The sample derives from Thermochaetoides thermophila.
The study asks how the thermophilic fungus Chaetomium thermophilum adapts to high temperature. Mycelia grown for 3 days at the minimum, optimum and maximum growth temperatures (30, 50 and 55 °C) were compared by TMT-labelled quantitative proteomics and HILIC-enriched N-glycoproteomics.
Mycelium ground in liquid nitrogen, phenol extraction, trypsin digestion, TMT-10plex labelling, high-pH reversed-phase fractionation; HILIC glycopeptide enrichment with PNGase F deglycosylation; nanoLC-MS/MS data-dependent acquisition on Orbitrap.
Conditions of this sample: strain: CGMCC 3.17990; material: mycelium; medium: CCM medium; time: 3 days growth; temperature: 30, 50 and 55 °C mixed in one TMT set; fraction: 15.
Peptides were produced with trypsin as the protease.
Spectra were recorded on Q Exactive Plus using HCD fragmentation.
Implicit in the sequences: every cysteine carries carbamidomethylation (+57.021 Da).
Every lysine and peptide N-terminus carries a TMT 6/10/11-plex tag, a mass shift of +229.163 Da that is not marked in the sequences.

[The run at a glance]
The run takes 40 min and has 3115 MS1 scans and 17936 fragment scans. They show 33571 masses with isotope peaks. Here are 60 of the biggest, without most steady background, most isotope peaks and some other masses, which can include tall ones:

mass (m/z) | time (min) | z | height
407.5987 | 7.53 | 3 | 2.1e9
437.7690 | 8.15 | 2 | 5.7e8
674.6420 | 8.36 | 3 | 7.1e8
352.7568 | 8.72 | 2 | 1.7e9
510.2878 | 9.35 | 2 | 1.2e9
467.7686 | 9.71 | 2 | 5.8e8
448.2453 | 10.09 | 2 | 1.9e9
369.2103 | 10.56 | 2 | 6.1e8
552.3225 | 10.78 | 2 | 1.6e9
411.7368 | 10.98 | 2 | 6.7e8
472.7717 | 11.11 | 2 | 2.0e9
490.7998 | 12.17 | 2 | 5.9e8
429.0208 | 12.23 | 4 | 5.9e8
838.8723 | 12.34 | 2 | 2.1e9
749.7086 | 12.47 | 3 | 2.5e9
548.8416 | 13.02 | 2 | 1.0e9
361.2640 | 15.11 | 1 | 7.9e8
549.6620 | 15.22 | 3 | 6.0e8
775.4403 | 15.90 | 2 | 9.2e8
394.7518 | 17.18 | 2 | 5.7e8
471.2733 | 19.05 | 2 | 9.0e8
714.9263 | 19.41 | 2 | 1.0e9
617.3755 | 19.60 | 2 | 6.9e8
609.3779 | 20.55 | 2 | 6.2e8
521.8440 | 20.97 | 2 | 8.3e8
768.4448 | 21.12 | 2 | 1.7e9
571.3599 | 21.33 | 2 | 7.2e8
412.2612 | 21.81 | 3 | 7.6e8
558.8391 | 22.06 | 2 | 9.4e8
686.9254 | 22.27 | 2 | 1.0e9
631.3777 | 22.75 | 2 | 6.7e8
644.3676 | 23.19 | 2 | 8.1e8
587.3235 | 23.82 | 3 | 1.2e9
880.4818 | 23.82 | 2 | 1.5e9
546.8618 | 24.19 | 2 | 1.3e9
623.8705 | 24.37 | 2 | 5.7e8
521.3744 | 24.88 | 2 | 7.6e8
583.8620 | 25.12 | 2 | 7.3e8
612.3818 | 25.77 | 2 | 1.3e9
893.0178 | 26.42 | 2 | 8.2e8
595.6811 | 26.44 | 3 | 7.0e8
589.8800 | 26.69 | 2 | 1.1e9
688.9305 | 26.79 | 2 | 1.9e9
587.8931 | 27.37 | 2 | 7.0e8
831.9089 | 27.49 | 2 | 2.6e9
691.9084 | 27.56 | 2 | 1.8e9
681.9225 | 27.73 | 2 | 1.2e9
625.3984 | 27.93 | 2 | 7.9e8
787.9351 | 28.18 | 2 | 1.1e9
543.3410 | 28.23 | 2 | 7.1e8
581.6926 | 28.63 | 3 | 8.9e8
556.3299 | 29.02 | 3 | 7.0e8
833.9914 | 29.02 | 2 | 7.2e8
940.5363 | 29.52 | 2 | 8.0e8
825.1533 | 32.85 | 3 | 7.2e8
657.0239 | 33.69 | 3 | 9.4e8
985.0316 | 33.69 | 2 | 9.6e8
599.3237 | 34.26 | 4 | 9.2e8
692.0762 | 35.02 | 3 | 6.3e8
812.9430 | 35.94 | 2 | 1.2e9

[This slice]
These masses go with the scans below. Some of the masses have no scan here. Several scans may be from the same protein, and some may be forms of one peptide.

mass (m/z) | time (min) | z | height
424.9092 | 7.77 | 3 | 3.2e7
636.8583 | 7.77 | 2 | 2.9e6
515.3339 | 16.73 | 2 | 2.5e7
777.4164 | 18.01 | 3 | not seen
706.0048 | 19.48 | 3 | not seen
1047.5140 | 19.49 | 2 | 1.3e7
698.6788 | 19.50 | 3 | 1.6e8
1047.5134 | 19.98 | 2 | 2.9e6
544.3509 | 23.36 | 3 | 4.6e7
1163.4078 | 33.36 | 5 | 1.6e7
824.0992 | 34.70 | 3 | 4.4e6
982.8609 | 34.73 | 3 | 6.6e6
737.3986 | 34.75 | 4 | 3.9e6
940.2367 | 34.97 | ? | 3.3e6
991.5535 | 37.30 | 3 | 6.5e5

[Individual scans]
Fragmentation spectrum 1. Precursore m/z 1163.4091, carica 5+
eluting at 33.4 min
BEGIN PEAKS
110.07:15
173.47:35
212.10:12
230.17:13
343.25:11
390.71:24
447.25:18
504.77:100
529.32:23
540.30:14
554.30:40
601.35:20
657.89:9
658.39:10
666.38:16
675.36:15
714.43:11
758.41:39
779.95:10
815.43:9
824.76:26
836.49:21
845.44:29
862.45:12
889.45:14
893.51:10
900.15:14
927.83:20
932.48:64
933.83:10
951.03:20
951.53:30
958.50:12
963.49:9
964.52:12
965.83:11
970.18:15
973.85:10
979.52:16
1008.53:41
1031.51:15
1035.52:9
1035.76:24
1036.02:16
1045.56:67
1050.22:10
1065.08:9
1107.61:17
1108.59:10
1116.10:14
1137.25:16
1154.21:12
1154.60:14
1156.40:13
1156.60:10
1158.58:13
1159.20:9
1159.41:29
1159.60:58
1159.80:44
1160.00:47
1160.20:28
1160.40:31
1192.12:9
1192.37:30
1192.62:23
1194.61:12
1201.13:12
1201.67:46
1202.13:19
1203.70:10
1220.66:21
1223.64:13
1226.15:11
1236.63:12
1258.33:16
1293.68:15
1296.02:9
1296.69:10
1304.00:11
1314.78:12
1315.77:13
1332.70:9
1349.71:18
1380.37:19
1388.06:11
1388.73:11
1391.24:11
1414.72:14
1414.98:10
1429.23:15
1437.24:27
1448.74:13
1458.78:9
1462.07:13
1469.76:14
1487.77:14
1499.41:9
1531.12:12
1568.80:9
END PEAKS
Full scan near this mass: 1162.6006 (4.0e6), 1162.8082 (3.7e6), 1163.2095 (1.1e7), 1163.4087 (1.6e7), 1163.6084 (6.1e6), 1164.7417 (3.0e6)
What it could be: no reliable match

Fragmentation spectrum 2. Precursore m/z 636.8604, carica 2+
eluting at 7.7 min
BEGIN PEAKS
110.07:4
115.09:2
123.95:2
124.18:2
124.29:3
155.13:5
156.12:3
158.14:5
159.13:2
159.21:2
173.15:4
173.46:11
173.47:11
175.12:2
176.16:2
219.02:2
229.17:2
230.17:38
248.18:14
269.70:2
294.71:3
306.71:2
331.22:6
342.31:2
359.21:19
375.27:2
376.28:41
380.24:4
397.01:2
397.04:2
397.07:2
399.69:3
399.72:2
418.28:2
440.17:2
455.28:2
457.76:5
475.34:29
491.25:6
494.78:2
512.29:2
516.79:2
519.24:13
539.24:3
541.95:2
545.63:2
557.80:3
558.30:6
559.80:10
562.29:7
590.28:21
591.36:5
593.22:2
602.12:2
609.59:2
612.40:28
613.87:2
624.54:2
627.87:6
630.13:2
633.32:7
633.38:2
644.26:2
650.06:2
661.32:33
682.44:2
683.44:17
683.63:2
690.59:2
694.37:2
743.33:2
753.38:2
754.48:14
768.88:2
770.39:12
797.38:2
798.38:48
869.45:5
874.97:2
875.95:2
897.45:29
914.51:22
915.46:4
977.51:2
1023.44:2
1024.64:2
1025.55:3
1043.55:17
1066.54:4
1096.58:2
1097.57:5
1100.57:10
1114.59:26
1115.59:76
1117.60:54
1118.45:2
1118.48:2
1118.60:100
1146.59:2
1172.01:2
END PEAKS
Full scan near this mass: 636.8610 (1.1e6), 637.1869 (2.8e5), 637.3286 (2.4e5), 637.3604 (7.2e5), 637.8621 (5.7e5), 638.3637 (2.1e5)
What it could be:
* ECAAHVK	almost certain
From: ABM domain-containing protein (CTHT_0020870, G0S3F9, Chaetomium thermophilum)
Peak annotations: Imm-H = 110.07, whole tag = 230.17, a1 = 331.22, b1 = 359.21, y1 = 376.28, b5²⁺ = 399.69, int. CAAH = 440.17, y6²⁺ = 457.76, y2 = 475.34, a2 = 491.25, b2 = 519.24, a3 = 562.29, b3 = 590.28, y3 = 612.40, a4 = 633.32, b4 = 661.32, y4 = 683.44, y5 = 754.48, a5 = 770.39, b5 = 798.38, a6 = 869.45, b6 = 897.45, y6 = 914.51

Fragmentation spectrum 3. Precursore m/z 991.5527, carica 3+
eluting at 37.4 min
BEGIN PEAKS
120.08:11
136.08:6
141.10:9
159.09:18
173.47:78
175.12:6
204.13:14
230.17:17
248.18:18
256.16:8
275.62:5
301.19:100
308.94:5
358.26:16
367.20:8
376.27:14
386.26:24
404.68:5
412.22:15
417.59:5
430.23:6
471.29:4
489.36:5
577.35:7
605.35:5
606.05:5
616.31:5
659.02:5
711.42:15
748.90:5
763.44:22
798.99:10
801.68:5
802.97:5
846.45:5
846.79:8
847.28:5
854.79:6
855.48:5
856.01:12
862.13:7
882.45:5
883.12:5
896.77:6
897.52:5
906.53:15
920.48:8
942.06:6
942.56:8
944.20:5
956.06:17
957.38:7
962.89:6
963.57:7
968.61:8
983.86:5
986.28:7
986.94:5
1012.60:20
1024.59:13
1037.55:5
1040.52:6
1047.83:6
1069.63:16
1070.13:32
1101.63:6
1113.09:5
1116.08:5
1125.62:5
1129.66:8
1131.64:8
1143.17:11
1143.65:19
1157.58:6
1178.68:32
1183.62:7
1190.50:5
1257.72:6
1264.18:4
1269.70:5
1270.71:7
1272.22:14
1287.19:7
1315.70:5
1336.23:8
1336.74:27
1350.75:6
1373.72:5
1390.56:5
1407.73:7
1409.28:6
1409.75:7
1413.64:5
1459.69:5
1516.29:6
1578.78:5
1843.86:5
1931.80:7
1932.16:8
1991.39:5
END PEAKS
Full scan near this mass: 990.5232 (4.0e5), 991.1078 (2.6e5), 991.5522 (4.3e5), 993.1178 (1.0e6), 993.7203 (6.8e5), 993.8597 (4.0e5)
What it could be: unidentified

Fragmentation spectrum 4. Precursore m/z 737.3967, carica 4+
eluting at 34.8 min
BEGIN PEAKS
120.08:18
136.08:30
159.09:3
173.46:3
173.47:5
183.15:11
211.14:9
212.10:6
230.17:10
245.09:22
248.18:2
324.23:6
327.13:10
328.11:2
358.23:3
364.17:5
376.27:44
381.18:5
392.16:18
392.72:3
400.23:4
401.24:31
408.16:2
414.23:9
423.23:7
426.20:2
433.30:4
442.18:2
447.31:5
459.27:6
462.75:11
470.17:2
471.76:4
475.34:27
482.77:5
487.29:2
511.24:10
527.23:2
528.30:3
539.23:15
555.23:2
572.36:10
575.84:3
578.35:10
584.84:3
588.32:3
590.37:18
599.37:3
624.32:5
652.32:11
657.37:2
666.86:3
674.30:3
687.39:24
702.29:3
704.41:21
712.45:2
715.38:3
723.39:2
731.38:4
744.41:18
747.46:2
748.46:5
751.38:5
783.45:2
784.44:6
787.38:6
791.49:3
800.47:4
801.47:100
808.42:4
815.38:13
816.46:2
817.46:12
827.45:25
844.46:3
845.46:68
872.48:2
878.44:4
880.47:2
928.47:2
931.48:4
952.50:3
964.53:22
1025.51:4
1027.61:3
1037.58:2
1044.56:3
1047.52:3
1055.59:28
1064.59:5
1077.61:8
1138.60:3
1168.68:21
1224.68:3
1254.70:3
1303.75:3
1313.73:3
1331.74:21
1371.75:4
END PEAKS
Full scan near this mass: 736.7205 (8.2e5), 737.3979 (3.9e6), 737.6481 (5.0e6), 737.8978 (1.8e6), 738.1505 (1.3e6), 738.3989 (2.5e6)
What it could be:
* QTLDGTPILYPM[Oxidation]FFLYPNDVK	almost certain
From: Probable alpha/beta-glucosidase agdC (CTHT_0050770, G0SD45, Chaetomium thermophilum)
Peak annotations: Imm-F = 120.08, Imm-Y = 136.08, int. PI-CO = 183.15, int. PI = 211.14, int. PN = 212.10, whole tag = 230.17, int. PM[Oxidation] = 245.09, int. PIL = 324.23, int. PND = 327.13, b1 = 358.23, y1 = 376.27, int. PM[Oxidation]F = 392.16, y5-NH3²⁺ = 392.72, y5²⁺ = 401.24, int. YPM[Oxidation] = 408.16, int. PNDV = 426.20, int. M[Oxidation]FF = 442.18, b2 = 459.27, y2 = 475.34, y6²⁺ = 482.77, int. PILY = 487.29, int. PM[Oxidation]FF = 539.23, int. YPM[Oxidation]F = 555.23, b3 = 572.36, y3 = 590.37, int. PM[Oxidation]FFL = 652.32, b4 = 687.39, y4 = 704.41, int. PILYPM[Oxidation] = 731.38, b5 = 744.41, y10-NH3²⁺ = 751.38, y5-H2O = 783.45, y5-NH3 = 784.44, y5 = 801.47, y11²⁺ = 808.42, int. PM[Oxidation]FFLY = 815.38, a6 = 817.46, b6-H2O = 827.45, b6 = 845.46, y6 = 964.53, b8-H2O = 1037.58, b8 = 1055.59, y7 = 1077.61, b9 = 1168.68, y8 = 1224.68, a10 = 1303.75, b10-H2O = 1313.73, b10 = 1331.74, y9 = 1371.75
Looks chimeric with: ITFLSWSPDDAGIMAK (3+, m/z 737.40): y2 = 447.31, y3 = 578.35, y5 = 748.46, b5 = 791.49, b7 = 1064.59

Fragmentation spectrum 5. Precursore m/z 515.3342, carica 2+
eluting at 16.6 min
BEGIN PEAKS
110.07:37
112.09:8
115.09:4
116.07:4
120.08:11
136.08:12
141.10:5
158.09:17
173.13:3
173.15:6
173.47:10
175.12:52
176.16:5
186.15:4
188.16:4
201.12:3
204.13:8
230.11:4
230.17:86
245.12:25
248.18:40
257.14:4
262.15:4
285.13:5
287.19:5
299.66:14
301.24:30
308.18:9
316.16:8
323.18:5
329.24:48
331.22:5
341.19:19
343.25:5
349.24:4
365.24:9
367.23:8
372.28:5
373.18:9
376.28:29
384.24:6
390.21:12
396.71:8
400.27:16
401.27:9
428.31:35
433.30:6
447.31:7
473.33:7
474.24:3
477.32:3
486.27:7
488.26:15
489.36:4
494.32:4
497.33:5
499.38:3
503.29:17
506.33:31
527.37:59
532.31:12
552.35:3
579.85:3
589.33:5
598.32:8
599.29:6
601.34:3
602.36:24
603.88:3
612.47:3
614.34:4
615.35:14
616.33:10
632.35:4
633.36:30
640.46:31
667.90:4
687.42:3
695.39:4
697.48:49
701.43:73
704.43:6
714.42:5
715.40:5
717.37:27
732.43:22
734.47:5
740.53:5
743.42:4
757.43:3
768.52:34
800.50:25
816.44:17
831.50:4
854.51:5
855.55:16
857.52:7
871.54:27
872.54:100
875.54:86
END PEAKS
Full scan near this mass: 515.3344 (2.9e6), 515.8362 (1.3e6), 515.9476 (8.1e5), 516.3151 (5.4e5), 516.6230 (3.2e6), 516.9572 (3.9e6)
What it could be:
* VVVIGASR	almost certain
From: Probable alpha/beta-glucosidase agdC (CTHT_0050770, G0SD45, Chaetomium thermophilum)
Peak annotations: Imm-R-NH3 = 112.09, y1-NH3 = 158.09, y1 = 175.12, whole tag = 230.17, y2-NH3 = 245.12, y2 = 262.15, a1 = 301.24, y3-NH3 = 316.16, b1 = 329.24, y4-NH3 = 373.18, y4 = 390.21, b2 = 428.31, y5-NH3 = 486.27, a3 = 499.38, y5 = 503.29, p-H2O²⁺ = 506.33, b3 = 527.37, y6 = 602.36, a4 = 612.47, b4 = 640.46, b5 = 697.48, y7 = 701.43, a6 = 740.53, b6 = 768.52, b7 = 855.55

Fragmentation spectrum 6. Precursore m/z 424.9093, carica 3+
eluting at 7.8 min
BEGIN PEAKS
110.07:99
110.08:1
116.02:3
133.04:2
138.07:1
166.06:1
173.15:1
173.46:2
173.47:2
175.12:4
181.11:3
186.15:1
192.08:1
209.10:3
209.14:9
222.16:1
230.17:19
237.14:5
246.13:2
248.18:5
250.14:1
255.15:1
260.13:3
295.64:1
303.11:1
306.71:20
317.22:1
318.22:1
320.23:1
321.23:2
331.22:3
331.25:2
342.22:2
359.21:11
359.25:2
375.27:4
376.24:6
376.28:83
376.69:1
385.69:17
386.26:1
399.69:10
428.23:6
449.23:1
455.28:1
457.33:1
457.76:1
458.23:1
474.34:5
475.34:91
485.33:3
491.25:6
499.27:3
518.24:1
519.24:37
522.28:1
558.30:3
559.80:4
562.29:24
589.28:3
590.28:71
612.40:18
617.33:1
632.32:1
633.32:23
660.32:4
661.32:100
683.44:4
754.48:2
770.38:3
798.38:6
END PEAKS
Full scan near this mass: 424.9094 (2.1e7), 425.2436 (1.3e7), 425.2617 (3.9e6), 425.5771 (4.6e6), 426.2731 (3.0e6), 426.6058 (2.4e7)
The same neutral mass as scan 2, at another charge and at about the same time. The peaks in common include scan 2's b5, b5²⁺, y1, y2, y3, y4, y5 and y6²⁺.
What it could be:
* ECAAHVK	almost certain
From: ABM domain-containing protein (CTHT_0020870, G0S3F9, Chaetomium thermophilum)
Peak annotations: Imm-H = 110.07, Imm-C(cam) = 133.04, int. AH-CO = 181.11, int. AH = 209.10, int. HV-CO = 209.14, whole tag = 230.17, int. HV = 237.14, int. CAA = 303.11, y3²⁺ = 306.71, a1 = 331.22, y4²⁺ = 342.22, b1 = 359.21, y1-NH3 = 359.25, y1 = 376.28, b5²⁺ = 399.69, b6²⁺ = 449.23, y2-H2O = 457.33, y6²⁺ = 457.76, y2 = 475.34, a2 = 491.25, b2 = 519.24, a3 = 562.29, b3 = 590.28, y3 = 612.40, a4 = 633.32, b4 = 661.32, y4 = 683.44, y5 = 754.48, a5 = 770.38, b5 = 798.38

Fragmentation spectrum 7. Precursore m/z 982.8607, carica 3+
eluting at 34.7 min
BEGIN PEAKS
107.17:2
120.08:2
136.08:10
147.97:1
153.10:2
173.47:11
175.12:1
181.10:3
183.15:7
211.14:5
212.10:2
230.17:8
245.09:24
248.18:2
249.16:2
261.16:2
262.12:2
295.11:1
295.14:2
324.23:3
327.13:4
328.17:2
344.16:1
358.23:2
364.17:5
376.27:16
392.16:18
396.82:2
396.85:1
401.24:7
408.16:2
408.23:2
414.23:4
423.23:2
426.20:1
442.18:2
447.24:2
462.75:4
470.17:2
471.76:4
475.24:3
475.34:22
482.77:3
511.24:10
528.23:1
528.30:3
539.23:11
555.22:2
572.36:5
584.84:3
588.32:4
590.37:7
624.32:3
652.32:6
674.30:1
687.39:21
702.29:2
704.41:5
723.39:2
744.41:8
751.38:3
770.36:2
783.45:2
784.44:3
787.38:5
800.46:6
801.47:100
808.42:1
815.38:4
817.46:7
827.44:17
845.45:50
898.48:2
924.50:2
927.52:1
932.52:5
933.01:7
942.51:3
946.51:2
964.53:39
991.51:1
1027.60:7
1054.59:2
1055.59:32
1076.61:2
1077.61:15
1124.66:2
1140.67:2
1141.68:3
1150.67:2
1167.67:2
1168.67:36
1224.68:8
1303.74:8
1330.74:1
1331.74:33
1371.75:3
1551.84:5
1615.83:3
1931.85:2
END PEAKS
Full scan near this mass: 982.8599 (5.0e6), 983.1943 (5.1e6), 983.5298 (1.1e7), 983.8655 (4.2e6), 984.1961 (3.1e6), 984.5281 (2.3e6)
Same neutral mass as scan 4, in a different charge state and at about the same time. Recurring here: that scan's y5, y5²⁺, y6, y6²⁺, y7, y8, y9 and y11²⁺.
What it could be:
* QTLDGTPILYPM[Oxidation]FFLYPNDVK	almost certain
From: Probable alpha/beta-glucosidase agdC (CTHT_0050770, G0SD45, Chaetomium thermophilum)
Peak annotations: Imm-F = 120.08, Imm-Y = 136.08, int. PI-CO = 183.15, int. PI = 211.14, int. PN = 212.10, whole tag = 230.17, int. PM[Oxidation] = 245.09, int. FL = 261.16, int. M[Oxidation]F = 295.11, int. FF = 295.14, int. PIL = 324.23, int. PND = 327.13, b1 = 358.23, y1 = 376.27, int. PM[Oxidation]F = 392.16, y5²⁺ = 401.24, int. YPM[Oxidation] = 408.16, int. FFL = 408.23, int. PNDV = 426.20, int. M[Oxidation]FF = 442.18, y2 = 475.34, y6²⁺ = 482.77, int. PM[Oxidation]FF = 539.23, int. YPM[Oxidation]F = 555.22, b3 = 572.36, y3 = 590.37, int. PM[Oxidation]FFL = 652.32, b4 = 687.39, y4 = 704.41, b5 = 744.41, y10-NH3²⁺ = 751.38, y5-H2O = 783.45, y5-NH3 = 784.44, y5 = 801.47, y11²⁺ = 808.42, int. PM[Oxidation]FFLY = 815.38, a6 = 817.46, b6-H2O = 827.44, b6 = 845.45, b7-H2O = 924.50, b7 = 942.51, y6 = 964.53, a8 = 1027.60, b8 = 1055.59, y7 = 1077.61, a9 = 1140.67, a9 iso1 = 1141.68, b9-H2O = 1150.67, b9 = 1168.67, y8 = 1224.68, a10 = 1303.74, b10 = 1331.74, y9 = 1371.75, y11-CH4SO = 1551.84, y11 = 1615.83

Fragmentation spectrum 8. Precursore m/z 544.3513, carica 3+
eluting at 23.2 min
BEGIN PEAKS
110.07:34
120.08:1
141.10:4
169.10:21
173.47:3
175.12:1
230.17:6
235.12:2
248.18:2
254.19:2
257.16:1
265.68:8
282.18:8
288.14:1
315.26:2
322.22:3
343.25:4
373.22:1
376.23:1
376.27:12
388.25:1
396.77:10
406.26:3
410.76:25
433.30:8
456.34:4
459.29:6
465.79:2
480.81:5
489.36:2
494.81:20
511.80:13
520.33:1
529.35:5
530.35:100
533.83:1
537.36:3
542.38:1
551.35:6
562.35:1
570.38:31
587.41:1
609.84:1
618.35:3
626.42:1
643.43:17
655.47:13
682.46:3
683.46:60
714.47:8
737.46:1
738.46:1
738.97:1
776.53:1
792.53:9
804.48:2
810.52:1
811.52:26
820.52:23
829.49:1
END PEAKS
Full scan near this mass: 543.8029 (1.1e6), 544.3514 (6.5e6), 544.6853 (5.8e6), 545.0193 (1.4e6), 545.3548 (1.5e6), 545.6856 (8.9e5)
What it could be:
* IINLHPALPGK	almost certain
From: Phosphoribosylglycinamide formyltransferase (CTHT_0069060, G0SH82, Chaetomium thermophilum)
Peak annotations: Imm-H = 110.07, int. PA-CO = 141.10, int. PA = 169.10, whole tag = 230.17, int. HP = 235.12, y3²⁺ = 265.68, int. PAL = 282.18, a1 = 315.26, y4²⁺ = 322.22, b1 = 343.25, y1 = 376.27, y6²⁺ = 406.26, b5²⁺ = 410.76, y2 = 433.30, b2 = 456.34, b6²⁺ = 459.29, b7²⁺ = 494.81, y3 = 530.35, a3 = 542.38, b8²⁺ = 551.35, b3 = 570.38, y4 = 643.43, a4 = 655.47, b4 = 683.46, y5 = 714.47, a5 = 792.53, y6 = 811.52, b5 = 820.52

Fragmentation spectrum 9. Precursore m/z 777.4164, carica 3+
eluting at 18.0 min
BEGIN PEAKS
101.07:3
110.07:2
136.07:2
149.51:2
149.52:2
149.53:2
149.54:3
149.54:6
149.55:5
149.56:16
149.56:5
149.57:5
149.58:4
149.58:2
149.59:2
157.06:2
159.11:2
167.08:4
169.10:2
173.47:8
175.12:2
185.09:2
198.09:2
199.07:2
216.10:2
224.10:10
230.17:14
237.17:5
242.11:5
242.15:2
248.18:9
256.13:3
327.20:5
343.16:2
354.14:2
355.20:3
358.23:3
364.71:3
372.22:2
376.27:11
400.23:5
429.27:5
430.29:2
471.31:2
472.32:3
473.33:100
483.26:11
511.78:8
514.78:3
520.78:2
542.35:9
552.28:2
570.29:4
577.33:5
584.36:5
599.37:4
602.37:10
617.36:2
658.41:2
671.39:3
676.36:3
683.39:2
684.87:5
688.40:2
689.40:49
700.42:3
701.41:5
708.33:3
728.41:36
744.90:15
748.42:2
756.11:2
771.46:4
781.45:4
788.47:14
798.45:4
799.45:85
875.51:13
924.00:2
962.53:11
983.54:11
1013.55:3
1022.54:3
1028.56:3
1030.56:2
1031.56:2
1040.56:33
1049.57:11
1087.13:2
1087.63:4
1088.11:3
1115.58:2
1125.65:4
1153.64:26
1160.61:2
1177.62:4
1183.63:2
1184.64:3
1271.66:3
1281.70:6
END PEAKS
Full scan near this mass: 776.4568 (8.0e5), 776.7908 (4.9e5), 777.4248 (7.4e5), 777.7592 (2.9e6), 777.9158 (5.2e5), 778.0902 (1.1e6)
What it could be:
* QALGEAPSGLQSSSVSEPK	highly likely
From: Putative vacuolar-protein sorting-associated protein (CTHT_0026570, G0S6K8, Chaetomium thermophilum)
Peak annotations: Imm-Q = 101.07, int. PS-H2O = 167.08, int. AP = 169.10, int. PS = 185.09, int. QS-H2O = 198.09, int. QS = 216.10, int. PSG-H2O = 224.10, whole tag = 230.17, y2²⁺ = 237.17, int. PSG = 242.11, int. LQ = 242.15, int. APS = 256.13, int. PSGL = 355.20, b1 = 358.23, y1 = 376.27, b2 = 429.27, y2 = 473.33, int. PSGLQ = 483.26, b3 = 542.35, int. PSGLQS = 570.29, y3-H2O = 584.36, b4 = 599.37, y3 = 602.37, y4-H2O = 671.39, y4 = 689.40, a5 = 700.42, b5 = 728.41, a6 = 771.46, b6-H2O = 781.45, y5 = 788.47, b6 = 799.45, y6 = 875.51, y7 = 962.53, b8 = 983.54, b9-H2O = 1022.54, y8-H2O = 1031.56, b9 = 1040.56, y8 = 1049.57, a10 = 1125.65, b10 = 1153.64, y9-NH3 = 1160.61, y9 = 1177.62, b11 = 1281.70

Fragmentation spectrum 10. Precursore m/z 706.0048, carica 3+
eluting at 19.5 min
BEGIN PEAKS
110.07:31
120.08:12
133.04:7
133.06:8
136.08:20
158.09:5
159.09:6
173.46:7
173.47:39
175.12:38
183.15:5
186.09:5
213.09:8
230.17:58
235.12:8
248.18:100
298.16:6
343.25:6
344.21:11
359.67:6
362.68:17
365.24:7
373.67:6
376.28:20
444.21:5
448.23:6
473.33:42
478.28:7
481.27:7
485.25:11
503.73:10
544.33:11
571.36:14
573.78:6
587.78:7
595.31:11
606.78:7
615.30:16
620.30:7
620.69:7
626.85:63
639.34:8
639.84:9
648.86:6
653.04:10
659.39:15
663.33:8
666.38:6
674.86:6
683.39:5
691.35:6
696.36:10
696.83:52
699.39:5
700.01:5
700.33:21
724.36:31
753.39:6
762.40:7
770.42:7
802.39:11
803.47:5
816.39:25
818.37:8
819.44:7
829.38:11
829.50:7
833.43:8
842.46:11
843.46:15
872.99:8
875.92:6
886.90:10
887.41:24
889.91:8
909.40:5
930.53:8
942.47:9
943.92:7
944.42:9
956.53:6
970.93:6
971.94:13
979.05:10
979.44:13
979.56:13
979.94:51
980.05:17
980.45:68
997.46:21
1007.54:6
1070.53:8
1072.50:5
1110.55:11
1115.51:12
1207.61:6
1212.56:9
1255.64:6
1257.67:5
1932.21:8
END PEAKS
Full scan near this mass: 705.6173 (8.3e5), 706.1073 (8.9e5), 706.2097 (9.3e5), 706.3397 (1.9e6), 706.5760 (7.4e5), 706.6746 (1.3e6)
What it could be: no confident match

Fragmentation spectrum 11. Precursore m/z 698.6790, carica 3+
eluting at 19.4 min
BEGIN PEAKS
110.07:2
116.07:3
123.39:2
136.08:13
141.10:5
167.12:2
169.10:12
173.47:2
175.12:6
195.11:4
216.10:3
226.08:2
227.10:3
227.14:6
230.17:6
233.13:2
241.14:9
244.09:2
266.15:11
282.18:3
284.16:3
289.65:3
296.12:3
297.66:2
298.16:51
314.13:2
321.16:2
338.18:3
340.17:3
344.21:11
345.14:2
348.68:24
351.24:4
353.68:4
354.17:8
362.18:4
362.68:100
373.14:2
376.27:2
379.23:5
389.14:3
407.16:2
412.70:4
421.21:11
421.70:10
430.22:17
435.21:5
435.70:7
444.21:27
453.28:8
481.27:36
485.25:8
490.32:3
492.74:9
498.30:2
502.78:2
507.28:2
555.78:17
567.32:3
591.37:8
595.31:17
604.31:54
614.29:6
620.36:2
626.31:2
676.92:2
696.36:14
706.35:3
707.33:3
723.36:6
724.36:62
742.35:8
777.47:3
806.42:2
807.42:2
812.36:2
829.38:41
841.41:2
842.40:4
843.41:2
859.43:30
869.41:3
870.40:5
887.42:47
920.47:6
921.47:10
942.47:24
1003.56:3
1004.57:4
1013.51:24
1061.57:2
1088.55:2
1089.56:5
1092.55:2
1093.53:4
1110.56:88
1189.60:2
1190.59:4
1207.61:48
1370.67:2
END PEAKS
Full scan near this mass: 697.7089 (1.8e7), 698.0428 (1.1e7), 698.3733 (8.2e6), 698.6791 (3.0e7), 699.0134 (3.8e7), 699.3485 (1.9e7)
What it could be:
* NHNEYPPAISQEFYR	almost certain
From: Probable alpha/beta-glucosidase agdC (CTHT_0050770, G0SD45, Chaetomium thermophilum)
Peak annotations: Imm-H = 110.07, Imm-Y = 136.08, int. PA-CO = 141.10, int. PP-CO = 167.12, int. PA = 169.10, y1 = 175.12, int. PP = 195.11, int. SQ = 216.10, int. NE-H2O = 226.08, whole tag = 230.17, b2²⁺ = 241.14, int. NE = 244.09, int. PPA = 266.15, int. PAI = 282.18, b3-NH3²⁺ = 289.65, b3²⁺ = 298.16, y2-NH3 = 321.16, y2 = 338.18, b1 = 344.21, int. SQE = 345.14, b4-H2O²⁺ = 353.68, b4-NH3²⁺ = 354.17, b4²⁺ = 362.68, int. PPAI = 379.23, int. NEY-H2O = 389.14, int. NEY = 407.16, b5-H2O²⁺ = 435.21, b5-NH3²⁺ = 435.70, b5²⁺ = 444.21, a2 = 453.28, b2 = 481.27, y3 = 485.25, b6²⁺ = 492.74, y9²⁺ = 555.78, a3 = 567.32, b3 = 595.31, y10²⁺ = 604.31, y4 = 614.29, int. PAISQE = 626.31, a4 = 696.36, b4-H2O = 706.35, b4-NH3 = 707.33, b4 = 724.36, y5 = 742.35, y6-NH3 = 812.36, y6 = 829.38, a5 = 859.43, b5-H2O = 869.41, b5-NH3 = 870.40, b5 = 887.42, y7 = 942.47, y8 = 1013.51, y9-H2O = 1092.55, y9-NH3 = 1093.53, y9 = 1110.56, y10-H2O = 1189.60, y10-NH3 = 1190.59, y10 = 1207.61, y11 = 1370.67

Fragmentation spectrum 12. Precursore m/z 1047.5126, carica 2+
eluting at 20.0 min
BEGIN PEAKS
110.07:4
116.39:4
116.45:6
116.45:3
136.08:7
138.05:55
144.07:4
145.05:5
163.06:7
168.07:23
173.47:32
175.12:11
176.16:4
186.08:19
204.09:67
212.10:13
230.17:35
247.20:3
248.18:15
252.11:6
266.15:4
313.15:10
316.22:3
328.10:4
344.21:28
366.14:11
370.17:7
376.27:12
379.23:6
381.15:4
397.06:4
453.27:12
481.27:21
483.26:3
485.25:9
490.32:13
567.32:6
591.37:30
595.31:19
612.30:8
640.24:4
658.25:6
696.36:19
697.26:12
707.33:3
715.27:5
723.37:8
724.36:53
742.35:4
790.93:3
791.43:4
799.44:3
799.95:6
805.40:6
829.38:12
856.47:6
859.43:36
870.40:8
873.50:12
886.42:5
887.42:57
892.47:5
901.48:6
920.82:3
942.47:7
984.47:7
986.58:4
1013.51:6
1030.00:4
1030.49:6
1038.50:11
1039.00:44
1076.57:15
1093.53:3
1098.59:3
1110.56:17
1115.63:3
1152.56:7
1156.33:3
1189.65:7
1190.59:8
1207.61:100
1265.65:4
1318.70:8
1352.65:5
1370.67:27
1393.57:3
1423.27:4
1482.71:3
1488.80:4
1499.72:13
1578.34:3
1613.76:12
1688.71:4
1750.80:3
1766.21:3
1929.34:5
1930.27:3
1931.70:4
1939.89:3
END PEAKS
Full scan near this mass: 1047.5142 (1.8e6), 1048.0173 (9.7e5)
Same neutral mass as scan 11, in a different charge state. The peaks in common include that scan's y3, y5, y6, y7, y8, y9, y10 and y11.
What it could be:
* NHNEYPPAISQEFYR	almost certain
From: Probable alpha/beta-glucosidase agdC (CTHT_0050770, G0SD45, Chaetomium thermophilum)
Peak annotations: Imm-H = 110.07, Imm-Y = 136.08, y1 = 175.12, whole tag = 230.17, int. HN = 252.11, int. PPA = 266.15, a1 = 316.22, b1 = 344.21, int. PPAI = 379.23, int. HNE = 381.15, a2 = 453.27, b2 = 481.27, y3 = 485.25, a3 = 567.32, b3 = 595.31, a4 = 696.36, b4-NH3 = 707.33, b4 = 724.36, y5 = 742.35, b12²⁺ = 805.40, y6 = 829.38, a5 = 859.43, b5-NH3 = 870.40, b5 = 887.42, y7 = 942.47, b6 = 984.47, y8 = 1013.51, p-H2O²⁺ = 1038.50, p-NH3²⁺ = 1039.00, y9-NH3 = 1093.53, y9 = 1110.56, b8 = 1152.56, y10-NH3 = 1190.59, y10 = 1207.61, b9 = 1265.65, y11-H2O = 1352.65, y11 = 1370.67, y12 = 1499.72, y13 = 1613.76, y14 = 1750.80

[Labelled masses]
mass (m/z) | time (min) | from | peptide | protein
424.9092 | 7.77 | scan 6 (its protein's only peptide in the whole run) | ECAAHVK | ABM domain-containing protein (G0S3F9) (rests on one peptide)
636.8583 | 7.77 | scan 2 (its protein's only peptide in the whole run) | ECAAHVK | ABM domain-containing protein (G0S3F9) (rests on one peptide)
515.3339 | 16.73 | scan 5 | VVVIGASR | Probable alpha/beta-glucosidase agdC (G0SD45)
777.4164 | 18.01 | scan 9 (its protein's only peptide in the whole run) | QALGEAPSGLQSSSVSEPK | Putative vacuolar-protein sorting-associated protein (G0S6K8) (rests on one peptide)
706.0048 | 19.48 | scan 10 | no label | -
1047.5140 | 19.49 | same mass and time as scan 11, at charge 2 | NHNEYPPAISQEFYR | Probable alpha/beta-glucosidase agdC (G0SD45)
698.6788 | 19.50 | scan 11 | NHNEYPPAISQEFYR | Probable alpha/beta-glucosidase agdC (G0SD45)
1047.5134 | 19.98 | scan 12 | NHNEYPPAISQEFYR | Probable alpha/beta-glucosidase agdC (G0SD45)
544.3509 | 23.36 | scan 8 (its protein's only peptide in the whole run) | IINLHPALPGK | Phosphoribosylglycinamide formyltransferase (G0SH82) (rests on one peptide)
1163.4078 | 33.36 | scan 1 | no label | -
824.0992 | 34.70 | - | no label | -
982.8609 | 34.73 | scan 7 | QTLDGTPILYPM[Oxidation]FFLYPNDVK | Probable alpha/beta-glucosidase agdC (G0SD45)
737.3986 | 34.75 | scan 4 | QTLDGTPILYPM[Oxidation]FFLYPNDVK | Probable alpha/beta-glucosidase agdC (G0SD45)
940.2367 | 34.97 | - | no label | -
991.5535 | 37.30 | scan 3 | no label | -

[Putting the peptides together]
- Scans 4, 5, 7, 11 and 12: 3 peptides of Probable alpha/beta-glucosidase agdC (CTHT_0050770, G0SD45, Chaetomium thermophilum). These scans cover residues 678-692, 721-741 and 889-896 of its 926 residues.